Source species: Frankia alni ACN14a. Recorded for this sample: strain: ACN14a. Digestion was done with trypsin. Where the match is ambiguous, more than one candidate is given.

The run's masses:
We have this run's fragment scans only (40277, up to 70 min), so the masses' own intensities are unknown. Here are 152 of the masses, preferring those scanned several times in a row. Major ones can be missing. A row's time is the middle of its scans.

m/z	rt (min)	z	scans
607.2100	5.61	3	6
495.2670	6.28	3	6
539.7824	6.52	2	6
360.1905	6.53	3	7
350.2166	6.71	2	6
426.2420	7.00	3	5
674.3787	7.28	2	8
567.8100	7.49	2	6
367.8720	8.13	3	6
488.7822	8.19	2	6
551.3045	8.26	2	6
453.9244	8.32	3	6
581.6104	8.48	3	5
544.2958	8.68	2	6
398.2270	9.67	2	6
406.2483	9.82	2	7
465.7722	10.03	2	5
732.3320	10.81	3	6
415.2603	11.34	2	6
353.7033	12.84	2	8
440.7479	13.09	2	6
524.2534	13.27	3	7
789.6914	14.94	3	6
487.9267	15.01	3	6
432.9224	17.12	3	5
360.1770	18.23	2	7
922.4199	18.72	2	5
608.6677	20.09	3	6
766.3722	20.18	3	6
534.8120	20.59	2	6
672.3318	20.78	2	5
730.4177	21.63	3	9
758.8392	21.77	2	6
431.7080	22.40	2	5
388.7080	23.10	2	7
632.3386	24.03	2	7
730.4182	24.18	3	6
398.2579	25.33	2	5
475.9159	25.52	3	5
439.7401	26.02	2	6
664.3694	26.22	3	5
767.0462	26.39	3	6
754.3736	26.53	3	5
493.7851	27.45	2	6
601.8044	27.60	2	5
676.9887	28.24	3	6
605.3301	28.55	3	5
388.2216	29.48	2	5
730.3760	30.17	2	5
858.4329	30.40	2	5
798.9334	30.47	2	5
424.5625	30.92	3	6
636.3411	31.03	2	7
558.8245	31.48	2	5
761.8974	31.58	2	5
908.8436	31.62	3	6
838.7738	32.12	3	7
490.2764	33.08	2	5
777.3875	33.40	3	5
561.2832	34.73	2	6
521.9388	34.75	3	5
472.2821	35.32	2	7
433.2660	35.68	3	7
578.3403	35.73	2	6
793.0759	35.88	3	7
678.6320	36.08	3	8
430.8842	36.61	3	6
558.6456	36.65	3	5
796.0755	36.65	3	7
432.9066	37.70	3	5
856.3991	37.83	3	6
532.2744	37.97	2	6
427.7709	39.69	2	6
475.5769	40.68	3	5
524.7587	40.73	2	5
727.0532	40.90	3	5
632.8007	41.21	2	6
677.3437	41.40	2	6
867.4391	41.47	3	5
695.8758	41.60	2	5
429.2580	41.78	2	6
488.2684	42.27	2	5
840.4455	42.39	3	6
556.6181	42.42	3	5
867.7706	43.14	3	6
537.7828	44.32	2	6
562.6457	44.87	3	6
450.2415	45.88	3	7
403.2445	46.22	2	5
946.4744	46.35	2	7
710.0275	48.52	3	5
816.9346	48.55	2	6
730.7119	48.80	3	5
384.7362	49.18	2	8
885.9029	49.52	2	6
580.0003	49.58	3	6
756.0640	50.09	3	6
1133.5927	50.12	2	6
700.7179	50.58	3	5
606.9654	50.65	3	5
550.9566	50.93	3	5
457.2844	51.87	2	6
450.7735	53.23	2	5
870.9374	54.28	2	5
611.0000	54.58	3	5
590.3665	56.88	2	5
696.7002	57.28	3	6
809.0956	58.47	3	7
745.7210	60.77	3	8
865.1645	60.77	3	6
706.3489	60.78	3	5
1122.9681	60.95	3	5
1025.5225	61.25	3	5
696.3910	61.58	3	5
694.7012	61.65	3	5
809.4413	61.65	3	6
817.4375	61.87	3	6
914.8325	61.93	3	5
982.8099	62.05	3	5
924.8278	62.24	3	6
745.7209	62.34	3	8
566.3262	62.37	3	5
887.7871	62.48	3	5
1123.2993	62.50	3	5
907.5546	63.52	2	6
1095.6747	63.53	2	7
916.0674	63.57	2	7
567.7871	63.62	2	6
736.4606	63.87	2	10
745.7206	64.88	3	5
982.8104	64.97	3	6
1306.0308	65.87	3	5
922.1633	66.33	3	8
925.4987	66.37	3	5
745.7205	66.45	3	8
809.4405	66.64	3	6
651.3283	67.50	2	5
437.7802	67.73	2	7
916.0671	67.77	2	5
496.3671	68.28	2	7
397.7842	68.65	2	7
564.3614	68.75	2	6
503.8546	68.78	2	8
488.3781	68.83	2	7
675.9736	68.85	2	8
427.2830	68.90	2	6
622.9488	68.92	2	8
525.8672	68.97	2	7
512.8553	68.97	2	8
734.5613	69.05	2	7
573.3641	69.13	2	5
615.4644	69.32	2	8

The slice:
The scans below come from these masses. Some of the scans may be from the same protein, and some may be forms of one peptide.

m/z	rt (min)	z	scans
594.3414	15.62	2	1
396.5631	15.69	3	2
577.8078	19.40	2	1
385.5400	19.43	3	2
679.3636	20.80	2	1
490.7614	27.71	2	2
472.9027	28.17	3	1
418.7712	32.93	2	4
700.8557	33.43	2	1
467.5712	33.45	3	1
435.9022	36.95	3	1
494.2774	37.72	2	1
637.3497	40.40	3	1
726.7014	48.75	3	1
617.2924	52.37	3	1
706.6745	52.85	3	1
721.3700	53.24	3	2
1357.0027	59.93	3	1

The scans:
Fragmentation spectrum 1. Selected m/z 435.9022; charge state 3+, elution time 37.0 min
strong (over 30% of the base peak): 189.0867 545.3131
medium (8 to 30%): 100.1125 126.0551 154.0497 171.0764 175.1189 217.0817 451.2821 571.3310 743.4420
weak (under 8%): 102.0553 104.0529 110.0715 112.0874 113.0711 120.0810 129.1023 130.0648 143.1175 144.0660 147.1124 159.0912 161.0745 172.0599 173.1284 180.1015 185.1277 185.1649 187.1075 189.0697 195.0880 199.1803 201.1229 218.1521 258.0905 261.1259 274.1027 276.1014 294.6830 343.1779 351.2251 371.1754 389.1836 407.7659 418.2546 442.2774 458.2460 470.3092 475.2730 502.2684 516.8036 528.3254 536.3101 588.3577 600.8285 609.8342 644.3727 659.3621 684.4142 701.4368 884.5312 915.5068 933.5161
Best candidate: SEGMSLILGSRR 99%
Protein: GTP cyclohydrolase 1 (folE2, Q0RBH4)
Marked peaks: y1 = 175.1189 | y3 = 418.2546 | y4 = 475.2730 | y5 = 588.3577 | y5(2+) = 294.6830 | y6 = 701.4368 | y6(2+) = 351.2251 | y7(2+) = 407.7659 | y8(2+) = 451.2821 | y9(2+) = 516.8036 | y10(2+) = 545.3131 | y11(2+) = 609.8342 | b2 = 217.0817 | b3 = 274.1027 | y4-NH3 = 458.2460 | y5-NH3 = 571.3310 | y6-NH3 = 684.4142 | y8-NH3 = 884.5312 | y8-H2O(2+) = 442.2774 | y10-H2O(2+) = 536.3101 | y11-H2O(2+) = 600.8285 | a2 = 189.0867 | int. GM-CO = 161.0745 | int. SL-CO = 173.1284 | int. GM = 189.0697 | int. SL = 201.1229 | int. GMS-H2O = 258.0905 | int. GMS = 276.1014 | int. GMSL = 389.1836 | imm. E = 102.0553 | imm. M = 104.0529 | imm. R-NH3 = 112.0874

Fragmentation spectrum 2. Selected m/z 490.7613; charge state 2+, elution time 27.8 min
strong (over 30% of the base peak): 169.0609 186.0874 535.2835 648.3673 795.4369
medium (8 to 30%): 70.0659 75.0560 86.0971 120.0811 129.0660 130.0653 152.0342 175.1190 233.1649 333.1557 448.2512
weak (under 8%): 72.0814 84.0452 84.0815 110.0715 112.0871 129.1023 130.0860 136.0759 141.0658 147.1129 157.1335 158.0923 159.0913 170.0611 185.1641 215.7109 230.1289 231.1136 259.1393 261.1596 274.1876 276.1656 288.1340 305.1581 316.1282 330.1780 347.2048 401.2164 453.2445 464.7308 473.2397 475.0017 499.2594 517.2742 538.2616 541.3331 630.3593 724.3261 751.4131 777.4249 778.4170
Best candidate: GQFLSTATR 99%
Protein: GTP cyclohydrolase 1 (folE2, Q0RBH4)
Marked peaks: y1 = 175.1190 | y2 = 276.1656 | y3 = 347.2048 | y4 = 448.2512 | y5 = 535.2835 | y6 = 648.3673 | y7 = 795.4369 | b2 = 186.0874 | b3 = 333.1557 | y2-NH3 = 259.1393 | y3-NH3 = 330.1780 | y5-H2O = 517.2742 | y6-H2O = 630.3593 | y7-H2O = 777.4249 | y7-NH3 = 778.4170 | y8-H2O(2+) = 453.2445 | b2-NH3 = 169.0609 | b3-NH3 = 316.1282 | a2 = 158.0923 | a3 = 305.1581 | int. FL-CO = 233.1649 | int. FL = 261.1596 | imm. Q-NH3 = 84.0452 | imm. L/I = 86.0971 | imm. R-NH3 = 112.0871 | imm. F = 120.0811

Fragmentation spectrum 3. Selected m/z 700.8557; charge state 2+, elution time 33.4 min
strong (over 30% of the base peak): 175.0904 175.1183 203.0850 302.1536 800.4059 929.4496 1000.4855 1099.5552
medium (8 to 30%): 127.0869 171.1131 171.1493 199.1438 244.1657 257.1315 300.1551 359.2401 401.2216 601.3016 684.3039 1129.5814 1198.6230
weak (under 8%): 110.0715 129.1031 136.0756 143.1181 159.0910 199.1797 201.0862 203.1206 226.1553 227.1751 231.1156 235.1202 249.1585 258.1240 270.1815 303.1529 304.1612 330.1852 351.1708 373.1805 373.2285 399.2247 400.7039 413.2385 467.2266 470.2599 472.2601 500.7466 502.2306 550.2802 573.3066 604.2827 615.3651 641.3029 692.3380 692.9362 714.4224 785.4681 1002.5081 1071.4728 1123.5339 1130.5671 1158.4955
Best candidate: AMVVAEVPHYER 99%
Protein: Methyltransferase (FRAAL6820, Q0RAU7)
Marked peaks: y1 = 175.1183 | y2 = 304.1612 | y3 = 467.2266 | y4 = 604.2827 | y6 = 800.4059 | y6(2+) = 400.7039 | y7 = 929.4496 | y8 = 1000.4855 | y8(2+) = 500.7466 | y9 = 1099.5552 | y9(2+) = 550.2802 | y10 = 1198.6230 | b2 = 203.0850 | b3 = 302.1536 | b4 = 401.2216 | b5 = 472.2601 | b6 = 601.3016 | y5-NH3 = 684.3039 | a2 = 175.0904 | a4 = 373.2285 | a6 = 573.3066 | parent-NH3(2+) = 692.3380 | int. VA-CO = 143.1181 | int. VA = 171.1131 | int. VV-CO = 171.1493 | int. VV = 199.1438 | int. AE = 201.0862 | int. MV-CO = 203.1206 | int. MV = 231.1156 | int. PH = 235.1202 | int. VVA = 270.1815 | int. VAE = 300.1551 | int. MVV = 330.1852 | int. VVAE = 399.2247 | imm. H = 110.0715 | imm. Y = 136.0756

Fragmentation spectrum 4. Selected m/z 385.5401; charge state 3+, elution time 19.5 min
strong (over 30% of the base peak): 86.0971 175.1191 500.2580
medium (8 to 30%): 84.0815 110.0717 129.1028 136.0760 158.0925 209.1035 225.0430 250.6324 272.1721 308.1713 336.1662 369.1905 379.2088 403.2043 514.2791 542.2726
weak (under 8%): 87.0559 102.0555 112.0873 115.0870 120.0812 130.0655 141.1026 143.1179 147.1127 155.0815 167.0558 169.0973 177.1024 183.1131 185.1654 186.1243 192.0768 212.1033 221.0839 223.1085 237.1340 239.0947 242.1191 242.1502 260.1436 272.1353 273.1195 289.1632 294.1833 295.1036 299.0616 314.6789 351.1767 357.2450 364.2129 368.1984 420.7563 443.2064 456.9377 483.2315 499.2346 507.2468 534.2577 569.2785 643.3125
Best candidate: AHVAYIPNNR 99%
Protein: GTP cyclohydrolase 1 (folE2, Q0RBH4)
Marked peaks: y1 = 175.1191 | y2 = 289.1632 | y3 = 403.2043 | y4 = 500.2580 | y4(2+) = 250.6324 | b2 = 209.1035 | b3 = 308.1713 | b4 = 379.2088 | b5 = 542.2726 | y1-NH3 = 158.0925 | y2-NH3 = 272.1353 | y4-NH3 = 483.2315 | y4-NH3(2+) = 242.1191 | a5 = 514.2791 | int. PN = 212.1033 | int. HV = 237.1340 | imm. L/I = 86.0971 | imm. N = 87.0559 | imm. H = 110.0717 | imm. R-NH3 = 112.0873 | imm. Y = 136.0760

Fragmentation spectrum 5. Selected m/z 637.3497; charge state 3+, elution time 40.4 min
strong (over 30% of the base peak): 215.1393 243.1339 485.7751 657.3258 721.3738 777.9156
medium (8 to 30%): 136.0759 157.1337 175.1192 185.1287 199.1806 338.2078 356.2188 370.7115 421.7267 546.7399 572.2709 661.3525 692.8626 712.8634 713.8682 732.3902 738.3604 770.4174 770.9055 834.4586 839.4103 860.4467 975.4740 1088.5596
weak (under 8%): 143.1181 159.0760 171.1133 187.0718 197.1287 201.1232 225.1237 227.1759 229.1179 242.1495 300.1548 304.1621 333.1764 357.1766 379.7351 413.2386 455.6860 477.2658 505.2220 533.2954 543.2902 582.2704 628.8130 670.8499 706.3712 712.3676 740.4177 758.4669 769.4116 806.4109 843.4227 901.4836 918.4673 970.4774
Best candidate: ELLIGIGEDPDREGLRK 90%
Protein: GTP cyclohydrolase 1 (folE2, Q0RBH4)
Marked peaks: y6 = 758.4669 | y6(2+) = 379.7351 | y8(2+) = 485.7751 | y9(2+) = 543.2902 | y12(2+) = 692.8626 | y13(2+) = 721.3738 | y14(2+) = 777.9156 | y15(2+) = 834.4586 | b2 = 243.1339 | b3 = 356.2188 | y8-NH3(2+) = 477.2658 | y13-H2O(2+) = 712.3676 | y13-NH3(2+) = 712.8634 | b2-H2O = 225.1237 | b3-H2O = 338.2078 | a2 = 215.1393 | int. IG-CO = 143.1181 | int. GE-CO = 159.0760 | int. IG = 171.1133 | int. GE = 187.0718 | int. LL-CO = 199.1806 | int. LL = 227.1759 | int. IGE = 300.1548 | int. GIGE = 357.1766
Looks chimeric with: ALLDQAGASLGEK/2 at m/z 636.84, with b2 = 185.1287 | y3 = 333.1764 | b4 = 413.2386 | y5 = 533.2954 | y7 = 661.3525 | y8 = 732.3902 | y9 = 860.4467 | y10 = 975.4740 | y11 = 1088.5596

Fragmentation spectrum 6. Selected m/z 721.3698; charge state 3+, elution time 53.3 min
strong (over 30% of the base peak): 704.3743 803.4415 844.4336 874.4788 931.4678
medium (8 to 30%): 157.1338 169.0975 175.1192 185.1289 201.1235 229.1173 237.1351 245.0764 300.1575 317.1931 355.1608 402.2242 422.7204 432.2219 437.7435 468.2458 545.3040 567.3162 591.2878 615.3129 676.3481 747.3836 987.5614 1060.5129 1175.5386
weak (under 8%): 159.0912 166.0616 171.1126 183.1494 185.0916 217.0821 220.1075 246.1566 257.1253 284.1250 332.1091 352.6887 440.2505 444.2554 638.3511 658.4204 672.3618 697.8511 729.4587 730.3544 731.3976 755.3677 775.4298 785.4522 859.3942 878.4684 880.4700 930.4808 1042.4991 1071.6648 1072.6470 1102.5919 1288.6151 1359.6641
Best candidate: VHPDAALVALDESPAMLDAAR 99%
Protein: Methyltransferase (FRAAL6820, Q0RAU7)
Marked peaks: y1 = 175.1192 | y2 = 246.1566 | y3 = 317.1931 | y4 = 432.2219 | y5 = 545.3040 | y6 = 676.3481 | y7 = 747.3836 | y8 = 844.4336 | y8(2+) = 422.7204 | y9 = 931.4678 | y10 = 1060.5129 | y11 = 1175.5386 | y12 = 1288.6151 | y13 = 1359.6641 | b2 = 237.1351 | b6 = 591.2878 | b7 = 704.3743 | b7(2+) = 352.6887 | b8 = 803.4415 | b8(2+) = 402.2242 | b9 = 874.4788 | b9(2+) = 437.7435 | b10 = 987.5614 | b11 = 1102.5919 | y7-NH3 = 730.3544 | y10-H2O = 1042.4991 | int. AL-CO = 157.1338 | int. PA = 169.0975 | int. VA = 171.1126 | int. SP = 185.0916 | int. AL = 185.1289 | int. LD-CO = 201.1235 | int. ES = 217.0821 | int. LD = 229.1173 | int. DE = 245.0764 | int. PDA = 284.1250 | int. ALD = 300.1575 | int. DES = 332.1091 | int. PDAA = 355.1608 | int. PDAAL = 468.2458 | int. PDAALV = 567.3162

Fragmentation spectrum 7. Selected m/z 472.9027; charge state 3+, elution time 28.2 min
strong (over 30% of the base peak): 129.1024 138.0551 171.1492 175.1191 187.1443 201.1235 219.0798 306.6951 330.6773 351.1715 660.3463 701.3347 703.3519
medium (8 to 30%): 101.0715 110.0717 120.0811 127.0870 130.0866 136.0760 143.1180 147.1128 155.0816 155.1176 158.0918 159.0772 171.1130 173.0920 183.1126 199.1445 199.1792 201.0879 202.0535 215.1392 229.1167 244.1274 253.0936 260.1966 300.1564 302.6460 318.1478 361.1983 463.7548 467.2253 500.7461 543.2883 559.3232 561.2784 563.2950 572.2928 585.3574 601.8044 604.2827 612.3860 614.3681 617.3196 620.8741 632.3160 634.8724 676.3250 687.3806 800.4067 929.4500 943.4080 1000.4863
Relative to scan 3, this peptide measures about 15.99 Da heavier. Recurring here: that scan's y1, y3, y4, y6, y7, y8 and y8(2+). Moved by the same mass: that scan's b2 to 219.0798, b3 to 318.1478.
Best candidate: AM(ox)VVAEVPHYER 99%
Protein: Methyltransferase (FRAAL6820, Q0RAU7)
Marked peaks: y1 = 175.1191 | y3 = 467.2253 | y4 = 604.2827 | y4(2+) = 302.6460 | y5 = 701.3347 | y5(2+) = 351.1715 | y6 = 800.4067 | y7 = 929.4500 | y8 = 1000.4863 | y8(2+) = 500.7461 | b2 = 219.0798 | b3 = 318.1478 | y1-NH3 = 158.0918 | b2-CH4SO = 155.0816 | int. VAE = 300.1564 | imm. H = 110.0717 | imm. Y = 136.0760

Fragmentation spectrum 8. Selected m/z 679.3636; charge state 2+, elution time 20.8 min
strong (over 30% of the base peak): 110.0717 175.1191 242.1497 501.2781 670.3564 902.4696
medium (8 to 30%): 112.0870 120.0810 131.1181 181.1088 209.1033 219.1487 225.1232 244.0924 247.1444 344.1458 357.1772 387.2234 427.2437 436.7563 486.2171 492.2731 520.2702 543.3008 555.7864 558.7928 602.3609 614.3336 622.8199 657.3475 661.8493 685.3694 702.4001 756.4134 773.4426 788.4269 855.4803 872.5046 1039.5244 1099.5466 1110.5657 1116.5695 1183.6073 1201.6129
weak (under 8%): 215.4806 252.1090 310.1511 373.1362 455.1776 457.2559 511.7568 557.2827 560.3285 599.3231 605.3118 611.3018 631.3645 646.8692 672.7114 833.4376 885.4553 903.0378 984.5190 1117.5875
Best candidate: LQDEVAAATAGRR 99%
Protein: Methyltransferase (FRAAL6820, Q0RAU7)
Marked peaks: y1 = 175.1191 | y5 = 560.3285 | y6 = 631.3645 | y7 = 702.4001 | y8 = 773.4426 | y8(2+) = 387.2234 | y9 = 872.5046 | y9(2+) = 436.7563 | y10(2+) = 501.2781 | y11 = 1116.5695 | y11(2+) = 558.7928 | y12(2+) = 622.8199 | b2 = 242.1497 | b3 = 357.1772 | b4 = 486.2171 | b12 = 1183.6073 | y5-NH3 = 543.3008 | y6-NH3 = 614.3336 | y7-NH3 = 685.3694 | y8-NH3 = 756.4134 | y9-NH3 = 855.4803 | y10-NH3 = 984.5190 | y10-H2O(2+) = 492.2731 | y11-NH3 = 1099.5466 | b2-NH3 = 225.1232 | parent-H2O(2+) = 670.3564 | int. QD = 244.0924 | int. DEV = 344.1458 | int. QDE = 373.1362 | imm. R-NH3 = 112.0870

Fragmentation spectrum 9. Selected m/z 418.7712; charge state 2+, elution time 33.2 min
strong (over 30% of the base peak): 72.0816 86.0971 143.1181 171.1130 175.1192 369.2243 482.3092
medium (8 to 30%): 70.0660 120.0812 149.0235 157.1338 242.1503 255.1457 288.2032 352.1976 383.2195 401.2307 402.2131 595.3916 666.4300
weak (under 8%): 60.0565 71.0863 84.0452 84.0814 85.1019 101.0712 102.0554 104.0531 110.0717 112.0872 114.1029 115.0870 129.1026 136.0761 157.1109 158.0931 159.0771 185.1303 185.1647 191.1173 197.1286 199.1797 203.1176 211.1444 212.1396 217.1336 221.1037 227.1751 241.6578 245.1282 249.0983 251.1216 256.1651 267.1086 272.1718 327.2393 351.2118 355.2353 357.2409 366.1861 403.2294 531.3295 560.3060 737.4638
Best candidate: VAAILPPR 99%
Protein: Methyltransferase (FRAAL6820, Q0RAU7)
Marked peaks: y1 = 175.1192 | y2 = 272.1718 | y3 = 369.2243 | y4 = 482.3092 | y4(2+) = 241.6578 | y5 = 595.3916 | y6 = 666.4300 | y7 = 737.4638 | b2 = 171.1130 | b3 = 242.1503 | b4 = 355.2353 | y1-NH3 = 158.0931 | y2-NH3 = 255.1457 | y3-H2O = 351.2118 | y3-NH3 = 352.1976 | a2 = 143.1181 | a4 = 327.2393 | int. AI-CO = 157.1338 | int. AI = 185.1303 | int. IL-CO = 199.1797 | int. LP = 211.1444 | int. IL = 227.1751 | int. AAI = 256.1651 | imm. P = 70.0660 | imm. V = 72.0816 | imm. L/I = 86.0971 | imm. R-NH3 = 112.0872

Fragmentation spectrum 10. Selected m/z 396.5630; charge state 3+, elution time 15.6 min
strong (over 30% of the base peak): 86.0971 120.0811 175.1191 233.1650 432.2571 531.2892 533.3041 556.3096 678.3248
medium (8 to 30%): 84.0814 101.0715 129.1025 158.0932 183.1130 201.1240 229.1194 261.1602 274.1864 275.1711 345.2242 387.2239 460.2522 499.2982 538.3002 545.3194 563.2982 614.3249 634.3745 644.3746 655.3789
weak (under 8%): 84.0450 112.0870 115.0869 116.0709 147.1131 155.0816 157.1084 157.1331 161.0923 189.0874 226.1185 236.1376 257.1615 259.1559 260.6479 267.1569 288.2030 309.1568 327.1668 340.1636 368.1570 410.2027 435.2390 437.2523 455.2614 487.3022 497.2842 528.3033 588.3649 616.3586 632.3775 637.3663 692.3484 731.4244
Best candidate: KPGATTVTSAVR 99%
Protein: GTP cyclohydrolase 1 (folE2, Q0RBH4)
Marked peaks: y1 = 175.1191 | y2 = 274.1864 | y3 = 345.2242 | y4 = 432.2571 | y5 = 533.3041 | y5(2+) = 267.1569 | y6 = 632.3775 | b5 = 455.2614 | b6 = 556.3096 | b7 = 655.3789 | y1-H2O = 157.1084 | y1-NH3 = 158.0932 | y2-NH3 = 257.1615 | b5-H2O = 437.2523 | b6-H2O = 538.3002 | b7-H2O = 637.3663 | int. PGA = 226.1185 | int. PGAT = 327.1668 | imm. K-NH3 = 84.0814 | imm. R-NH3 = 112.0870
Looks chimeric with: FIAGQGAK/2 at m/z 396.22, with y1 = 147.1131 | b2 = 261.1602 | y3 = 275.1711 | y5 = 460.2522 | y6 = 531.2892 | y7 = 644.3746

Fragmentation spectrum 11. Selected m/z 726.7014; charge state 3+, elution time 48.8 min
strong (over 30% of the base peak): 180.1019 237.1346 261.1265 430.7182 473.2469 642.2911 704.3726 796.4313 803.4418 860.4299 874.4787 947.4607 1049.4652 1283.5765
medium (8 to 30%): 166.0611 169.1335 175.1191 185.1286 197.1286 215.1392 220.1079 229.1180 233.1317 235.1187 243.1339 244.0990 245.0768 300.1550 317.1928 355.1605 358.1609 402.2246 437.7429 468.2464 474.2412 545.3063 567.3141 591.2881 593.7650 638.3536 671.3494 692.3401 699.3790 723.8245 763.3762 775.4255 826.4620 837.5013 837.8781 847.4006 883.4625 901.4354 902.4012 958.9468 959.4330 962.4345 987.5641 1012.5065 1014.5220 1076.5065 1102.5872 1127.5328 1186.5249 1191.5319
Compared with scan 6, this peptide measures about 15.99 Da heavier. Recurring here: that scan's b8(2+), b9, b9(2+), b10, b11, y1, y3 and y5. Shifted by that mass, divided by the ion's charge: that scan's y6 to 692.3401, y7 to 763.3762, y8 to 860.4299, y8(2+) to 430.7182, y9 to 947.4607.
Best candidate: VHPDAALVALDESPAM(ox)LDAAR 99%
Protein: Methyltransferase (FRAAL6820, Q0RAU7)
Marked peaks: y1 = 175.1191 | y3 = 317.1928 | y5 = 545.3063 | y6 = 692.3401 | y7 = 763.3762 | y8 = 860.4299 | y8(2+) = 430.7182 | y9 = 947.4607 | y10 = 1076.5065 | y11 = 1191.5319 | b2 = 237.1346 | b6 = 591.2881 | b7 = 704.3726 | b8 = 803.4418 | b8(2+) = 402.2246 | b9 = 874.4787 | b9(2+) = 437.7429 | b10 = 987.5641 | b11 = 1102.5872 | y7-CH4SO = 699.3790 | y8-CH4SO = 796.4313 | y9-CH4SO = 883.4625 | y10-CH4SO = 1012.5065 | y11-CH4SO = 1127.5328 | int. AL = 185.1286 | int. LD = 229.1180 | int. HP = 235.1187 | int. DE = 245.0768 | int. ALD = 300.1550 | int. PDAA = 355.1605 | int. LDE = 358.1609 | int. PDAAL = 468.2464 | int. PDAALV = 567.3141
Looks chimeric with: IM(ox)LEIDYPHSDSTWPNSR/3 at m/z 726.33, with b2 = 261.1265 | y4 = 473.2469 | y7 = 847.4006 | y8 = 962.4345 | y9 = 1049.4652 | y10 = 1186.5249 | y11 = 1283.5765

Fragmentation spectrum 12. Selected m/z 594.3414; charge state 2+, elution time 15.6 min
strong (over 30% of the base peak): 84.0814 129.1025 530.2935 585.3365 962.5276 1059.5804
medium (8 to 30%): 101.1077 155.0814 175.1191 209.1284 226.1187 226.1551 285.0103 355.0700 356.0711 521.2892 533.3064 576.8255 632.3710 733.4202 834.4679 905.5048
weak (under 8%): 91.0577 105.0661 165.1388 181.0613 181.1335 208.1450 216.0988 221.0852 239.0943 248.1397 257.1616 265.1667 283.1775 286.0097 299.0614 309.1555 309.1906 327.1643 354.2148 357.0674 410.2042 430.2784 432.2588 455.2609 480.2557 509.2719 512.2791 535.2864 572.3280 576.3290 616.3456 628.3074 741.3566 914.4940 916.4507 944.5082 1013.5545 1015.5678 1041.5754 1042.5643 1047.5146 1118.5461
Same neutral mass as scan 10, in a different charge state and at about the same time. Recurring here: that scan's b5, y1, y4, y5 and y6.
Best candidate: KPGATTVTSAVR 99%
Protein: GTP cyclohydrolase 1 (folE2, Q0RBH4)
Marked peaks: y1 = 175.1191 | y4 = 432.2588 | y5 = 533.3064 | y6 = 632.3710 | y7 = 733.4202 | y8 = 834.4679 | y9 = 905.5048 | y10 = 962.5276 | y11 = 1059.5804 | y11(2+) = 530.2935 | b2 = 226.1551 | b3 = 283.1775 | b4 = 354.2148 | b5 = 455.2609 | b10 = 914.4940 | b11 = 1013.5545 | y2-NH3 = 257.1616 | y10-H2O = 944.5082 | y11-H2O = 1041.5754 | y11-H2O(2+) = 521.2892 | b2-H2O = 208.1450 | b2-NH3 = 209.1284 | b3-H2O = 265.1667 | a1 = 101.1077 | parent-H2O(2+) = 585.3365 | int. PG = 155.0814 | int. PGA = 226.1187 | int. PGAT = 327.1643 | imm. K-NH3 = 84.0814

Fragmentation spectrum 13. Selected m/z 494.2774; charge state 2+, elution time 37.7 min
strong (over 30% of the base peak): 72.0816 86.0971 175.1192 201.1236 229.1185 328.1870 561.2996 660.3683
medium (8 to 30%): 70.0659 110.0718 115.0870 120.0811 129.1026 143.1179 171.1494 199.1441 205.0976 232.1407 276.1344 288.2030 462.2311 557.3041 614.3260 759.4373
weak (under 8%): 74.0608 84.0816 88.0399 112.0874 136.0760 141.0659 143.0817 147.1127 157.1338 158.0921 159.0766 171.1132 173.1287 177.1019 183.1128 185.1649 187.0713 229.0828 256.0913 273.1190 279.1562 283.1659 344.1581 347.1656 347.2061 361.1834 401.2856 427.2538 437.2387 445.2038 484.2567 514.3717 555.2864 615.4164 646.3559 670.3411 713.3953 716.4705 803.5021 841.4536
Best candidate: DLVVVTADR 99%
Protein: Methyltransferase (FRAAL6820, Q0RAU7)
Marked peaks: y1 = 175.1192 | y3 = 361.1834 | y4 = 462.2311 | y5 = 561.2996 | y6 = 660.3683 | y7 = 759.4373 | b2 = 229.1185 | b3 = 328.1870 | b4 = 427.2538 | y1-NH3 = 158.0921 | y2-NH3 = 273.1190 | y3-NH3 = 344.1581 | y4-NH3 = 445.2038 | a1 = 88.0399 | a2 = 201.1236 | int. AD-CO = 159.0766 | int. VV-CO = 171.1494 | int. AD = 187.0713 | int. VV = 199.1441 | imm. V = 72.0816 | imm. T = 74.0608 | imm. L/I = 86.0971 | imm. R-NH3 = 112.0874
Looks chimeric with: FGAVGPLDGR/2 at m/z 494.76, with b2 = 205.0976 | y2 = 232.1407 | b3 = 276.1344 | y3 = 347.1656 | y5 = 557.3041 | y6 = 614.3260 | y7 = 713.3953 | y9 = 841.4536

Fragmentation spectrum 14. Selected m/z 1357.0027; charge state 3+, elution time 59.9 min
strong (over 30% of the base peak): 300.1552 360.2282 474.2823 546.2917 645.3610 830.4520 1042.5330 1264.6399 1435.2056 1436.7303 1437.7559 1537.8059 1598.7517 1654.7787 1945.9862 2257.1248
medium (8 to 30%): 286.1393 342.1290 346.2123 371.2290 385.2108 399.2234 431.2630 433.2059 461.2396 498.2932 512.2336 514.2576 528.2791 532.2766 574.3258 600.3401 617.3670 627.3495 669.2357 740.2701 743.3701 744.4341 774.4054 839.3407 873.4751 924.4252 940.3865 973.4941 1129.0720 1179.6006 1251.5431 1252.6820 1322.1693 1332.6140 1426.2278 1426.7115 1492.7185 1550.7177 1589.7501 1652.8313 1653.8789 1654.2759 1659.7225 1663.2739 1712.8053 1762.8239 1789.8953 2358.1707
Best candidate: FVLADVVEPDDPEDAVTPVDGVHDTPSPLPDQLDWLR 90%
Protein: Methyltransferase (FRAAL6820, Q0RAU7)
Marked peaks: y3 = 474.2823 | y6 = 830.4520 | y8 = 1042.5330 | y10 = 1252.6820 | y12 = 1436.7303 | y13 = 1537.8059 | y14 = 1652.8313 | y15 = 1789.8953 | y17 = 1945.9862 | y17(2+) = 973.4941 | y20 = 2257.1248 | y20(2+) = 1129.0720 | y21 = 2358.1707 | y21(2+) = 1179.6006 | y23(2+) = 1264.6399 | y24(2+) = 1322.1693 | y26(2+) = 1435.2056 | y27(2+) = 1492.7185 | y29(2+) = 1598.7517 | y30(2+) = 1663.2739 | y31(2+) = 1712.8053 | b3 = 360.2282 | b4 = 431.2630 | b5 = 546.2917 | b6 = 645.3610 | b7 = 744.4341 | b8 = 873.4751 | y26-NH3(2+) = 1426.7115 | y29-H2O(2+) = 1589.7501 | y30-H2O(2+) = 1654.2759 | y30-NH3(2+) = 1654.7787 | b5-H2O = 528.2791 | b6-H2O = 627.3495 | a6 = 617.3670 | int. ADV = 286.1393 | int. LAD = 300.1552 | int. EPD = 342.1290 | int. ADVV = 385.2108 | int. VLAD = 399.2234 | int. PEDAV = 512.2336 | int. PDDPED = 669.2357

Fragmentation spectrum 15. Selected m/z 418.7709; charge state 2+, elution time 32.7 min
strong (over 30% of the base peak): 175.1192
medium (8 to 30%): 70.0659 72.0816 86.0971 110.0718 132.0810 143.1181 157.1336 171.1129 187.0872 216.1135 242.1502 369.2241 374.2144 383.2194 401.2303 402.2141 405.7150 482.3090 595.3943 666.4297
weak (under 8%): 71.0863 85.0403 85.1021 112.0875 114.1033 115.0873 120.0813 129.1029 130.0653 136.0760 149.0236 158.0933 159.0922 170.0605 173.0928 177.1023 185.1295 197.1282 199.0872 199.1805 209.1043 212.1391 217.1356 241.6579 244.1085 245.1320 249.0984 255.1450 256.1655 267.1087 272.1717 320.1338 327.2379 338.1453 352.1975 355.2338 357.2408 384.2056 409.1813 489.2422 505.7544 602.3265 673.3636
The same precursor as scan 9. Shared peaks include that scan's b4, y1, y2, y3, y4, y4(2+), y5 and y6.
Best candidate: VAAILPPR 99%
Protein: Methyltransferase (FRAAL6820, Q0RAU7)
Marked peaks: y1 = 175.1192 | y2 = 272.1717 | y3 = 369.2241 | y4 = 482.3090 | y4(2+) = 241.6579 | y5 = 595.3943 | y6 = 666.4297 | b2 = 171.1129 | b3 = 242.1502 | b4 = 355.2338 | y1-NH3 = 158.0933 | y2-NH3 = 255.1450 | y3-NH3 = 352.1975 | a2 = 143.1181 | a4 = 327.2379 | int. AI-CO = 157.1336 | int. AI = 185.1295 | int. AAI = 256.1655 | imm. P = 70.0659 | imm. V = 72.0816 | imm. L/I = 86.0971 | imm. R-NH3 = 112.0875

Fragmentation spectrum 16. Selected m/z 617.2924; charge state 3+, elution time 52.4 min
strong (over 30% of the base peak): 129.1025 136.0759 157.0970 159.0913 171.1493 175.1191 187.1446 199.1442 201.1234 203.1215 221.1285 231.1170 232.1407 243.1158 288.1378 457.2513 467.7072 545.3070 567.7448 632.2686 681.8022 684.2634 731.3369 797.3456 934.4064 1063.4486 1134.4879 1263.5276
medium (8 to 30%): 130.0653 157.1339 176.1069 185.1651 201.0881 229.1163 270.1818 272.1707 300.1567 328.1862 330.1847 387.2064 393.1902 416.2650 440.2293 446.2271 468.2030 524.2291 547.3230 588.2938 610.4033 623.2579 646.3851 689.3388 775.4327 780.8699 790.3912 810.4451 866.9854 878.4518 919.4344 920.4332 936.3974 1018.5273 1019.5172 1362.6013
Best candidate: GVMVVVEAEHLC(cam)MSMR isolated at M+2 99%
Protein: GTP cyclohydrolase 1 (folE2, Q0RBH4)
Marked peaks: y1 = 175.1191 | y3 = 393.1902 | y4 = 524.2291 | y5 = 684.2634 | y6 = 797.3456 | y7 = 934.4064 | y7(2+) = 467.7072 | y8 = 1063.4486 | y9 = 1134.4879 | y9(2+) = 567.7448 | y10 = 1263.5276 | y10(2+) = 632.2686 | y11 = 1362.6013 | y11(2+) = 681.8022 | y12(2+) = 731.3369 | y13(2+) = 780.8699 | b2 = 157.0970 | b3 = 288.1378 | b4 = 387.2064 | y10-H2O(2+) = 623.2579 | a2 = 129.1025 | int. VV-CO = 171.1493 | int. VV = 199.1442 | int. EA = 201.0881 | int. VE-CO = 201.1234 | int. VM-CO = 203.1215 | int. VE = 229.1163 | int. VM = 231.1170 | int. VEA = 300.1567 | int. VVE = 328.1862 | int. VMV = 330.1847

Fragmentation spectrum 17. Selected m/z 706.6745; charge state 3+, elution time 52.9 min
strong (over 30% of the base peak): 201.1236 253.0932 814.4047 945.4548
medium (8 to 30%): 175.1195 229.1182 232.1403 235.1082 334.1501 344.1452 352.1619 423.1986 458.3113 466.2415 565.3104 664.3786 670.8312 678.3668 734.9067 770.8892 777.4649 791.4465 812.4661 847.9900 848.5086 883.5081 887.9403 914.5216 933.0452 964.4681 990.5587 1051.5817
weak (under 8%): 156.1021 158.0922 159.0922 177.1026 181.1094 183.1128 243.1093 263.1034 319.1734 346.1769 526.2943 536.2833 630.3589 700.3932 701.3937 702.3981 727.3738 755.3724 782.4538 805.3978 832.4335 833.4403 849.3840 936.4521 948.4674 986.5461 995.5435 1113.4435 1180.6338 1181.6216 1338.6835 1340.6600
Best candidate: DIDFSSLC(cam)EHHLVVFSGR 99%
Protein: GTP cyclohydrolase 1 (folE2, Q0RBH4)
Marked peaks: y1 = 175.1195 | y2 = 232.1403 | y3 = 319.1734 | y4 = 466.2415 | y5 = 565.3104 | y6 = 664.3786 | y7 = 777.4649 | y8 = 914.5216 | y9 = 1051.5817 | y9(2+) = 526.2943 | y10 = 1180.6338 | y11 = 1340.6600 | y11(2+) = 670.8312 | y12(2+) = 727.3738 | y13(2+) = 770.8892 | y14(2+) = 814.4047 | y15(2+) = 887.9403 | y16(2+) = 945.4548 | b2 = 229.1182 | b3 = 344.1452 | y1-NH3 = 158.0922 | y14-H2O(2+) = 805.3978 | y16-H2O(2+) = 936.4521 | a2 = 201.1236 | int. FS = 235.1082 | int. DF = 263.1034

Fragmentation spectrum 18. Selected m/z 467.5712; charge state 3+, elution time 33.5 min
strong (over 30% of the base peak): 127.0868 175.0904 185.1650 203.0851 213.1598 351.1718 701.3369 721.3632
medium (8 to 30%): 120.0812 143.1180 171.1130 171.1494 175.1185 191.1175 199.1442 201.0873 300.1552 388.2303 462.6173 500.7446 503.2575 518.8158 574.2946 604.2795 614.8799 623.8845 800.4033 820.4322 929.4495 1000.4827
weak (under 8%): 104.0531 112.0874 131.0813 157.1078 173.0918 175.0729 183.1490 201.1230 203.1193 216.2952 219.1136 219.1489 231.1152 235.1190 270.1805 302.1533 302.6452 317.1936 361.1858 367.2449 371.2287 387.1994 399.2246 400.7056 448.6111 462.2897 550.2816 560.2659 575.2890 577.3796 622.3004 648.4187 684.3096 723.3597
The same neutral mass as scan 3, at another charge and at about the same time. The peaks in common include scan 3's y1, y4, y6, y6(2+), y7, y8, y8(2+) and y9(2+).
Best candidate: AMVVAEVPHYER 99%
Protein: Methyltransferase (FRAAL6820, Q0RAU7)
Marked peaks: y1 = 175.1185 | y4 = 604.2795 | y4(2+) = 302.6452 | y5 = 701.3369 | y5(2+) = 351.1718 | y6 = 800.4033 | y6(2+) = 400.7056 | y7 = 929.4495 | y8 = 1000.4827 | y8(2+) = 500.7446 | y9(2+) = 550.2816 | b2 = 203.0851 | b3 = 302.1533 | y1-H2O = 157.1078 | y5-NH3 = 684.3096 | a2 = 175.0904 | int. VVA = 270.1805 | int. VAE = 300.1552 | int. VVAE = 399.2246 | imm. M = 104.0531 | imm. R-NH3 = 112.0874
Looks chimeric with: RPLPIALVRPDR/3 at m/z 468.29, with b3 = 367.2449 | y3 = 387.1994 | b5 = 577.3796 | b6 = 648.4187

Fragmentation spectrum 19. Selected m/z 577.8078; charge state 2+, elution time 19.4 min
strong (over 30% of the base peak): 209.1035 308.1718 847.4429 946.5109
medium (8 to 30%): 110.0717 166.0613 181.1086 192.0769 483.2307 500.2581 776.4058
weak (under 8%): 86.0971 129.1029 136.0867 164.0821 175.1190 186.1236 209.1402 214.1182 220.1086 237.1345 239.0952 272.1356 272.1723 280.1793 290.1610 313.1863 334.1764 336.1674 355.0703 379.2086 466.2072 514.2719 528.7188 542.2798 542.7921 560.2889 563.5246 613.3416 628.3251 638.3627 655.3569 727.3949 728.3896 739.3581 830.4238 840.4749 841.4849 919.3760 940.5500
Same neutral mass as scan 4, in a different charge state and at about the same time. The peaks in common include that scan's b2, b3, b4, y1 and y4.
Best candidate: AHVAYIPNNR 99%
Protein: GTP cyclohydrolase 1 (folE2, Q0RBH4)
Marked peaks: y1 = 175.1190 | y4 = 500.2581 | y5 = 613.3416 | y6 = 776.4058 | y7 = 847.4429 | y8 = 946.5109 | b2 = 209.1035 | b3 = 308.1718 | b4 = 379.2086 | b6 = 655.3569 | y2-NH3 = 272.1356 | y4-NH3 = 483.2307 | y7-NH3 = 830.4238 | b3-H2O = 290.1610 | a2 = 181.1086 | a3 = 280.1793 | int. HV-CO = 209.1402 | int. HV = 237.1345 | int. VAY = 334.1764 | imm. L/I = 86.0971 | imm. H = 110.0717

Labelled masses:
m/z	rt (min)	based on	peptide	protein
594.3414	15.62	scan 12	KPGATTVTSAVR	folE2
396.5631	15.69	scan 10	KPGATTVTSAVR	folE2
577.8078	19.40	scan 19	AHVAYIPNNR	folE2
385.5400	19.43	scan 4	AHVAYIPNNR	folE2
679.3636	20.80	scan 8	LQDEVAAATAGRR	Methyltransferase (Q0RAU7)
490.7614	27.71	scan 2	GQFLSTATR	folE2
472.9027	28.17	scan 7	AM(ox)VVAEVPHYER	Methyltransferase (Q0RAU7)
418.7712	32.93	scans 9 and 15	VAAILPPR	Methyltransferase (Q0RAU7)
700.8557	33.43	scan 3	AMVVAEVPHYER	Methyltransferase (Q0RAU7)
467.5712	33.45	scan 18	AMVVAEVPHYER	Methyltransferase (Q0RAU7)
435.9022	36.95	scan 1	SEGMSLILGSRR	folE2
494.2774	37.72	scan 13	DLVVVTADR	Methyltransferase (Q0RAU7)
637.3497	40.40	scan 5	ELLIGIGEDPDREGLRK	folE2
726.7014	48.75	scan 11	VHPDAALVALDESPAM(ox)LDAAR	Methyltransferase (Q0RAU7)
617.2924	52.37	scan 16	GVMVVVEAEHLC(cam)MSMR isolated at M+2	folE2
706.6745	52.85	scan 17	DIDFSSLC(cam)EHHLVVFSGR	folE2
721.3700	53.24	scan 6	VHPDAALVALDESPAMLDAAR	Methyltransferase (Q0RAU7)
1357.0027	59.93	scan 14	FVLADVVEPDDPEDAVTPVDGVHDTPSPLPDQLDWLR	Methyltransferase (Q0RAU7)

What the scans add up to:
- Scans 1, 2, 4, 5, 10, 12, 16, 17 and 19: 7 peptides of GTP cyclohydrolase 1 (folE2, Q0RBH4). These scans cover residues 7-23, 63-90, 132-147 and 151-183 of its 183 residues.
- Scans 3, 6, 7, 8, 9, 11, 13, 14, 15 and 18: 6 peptides of Methyltransferase (FRAAL6820, Q0RAU7). These scans cover residues 13-37, 58-78, 124-131, 134-170 and 184-192 of its 195 residues.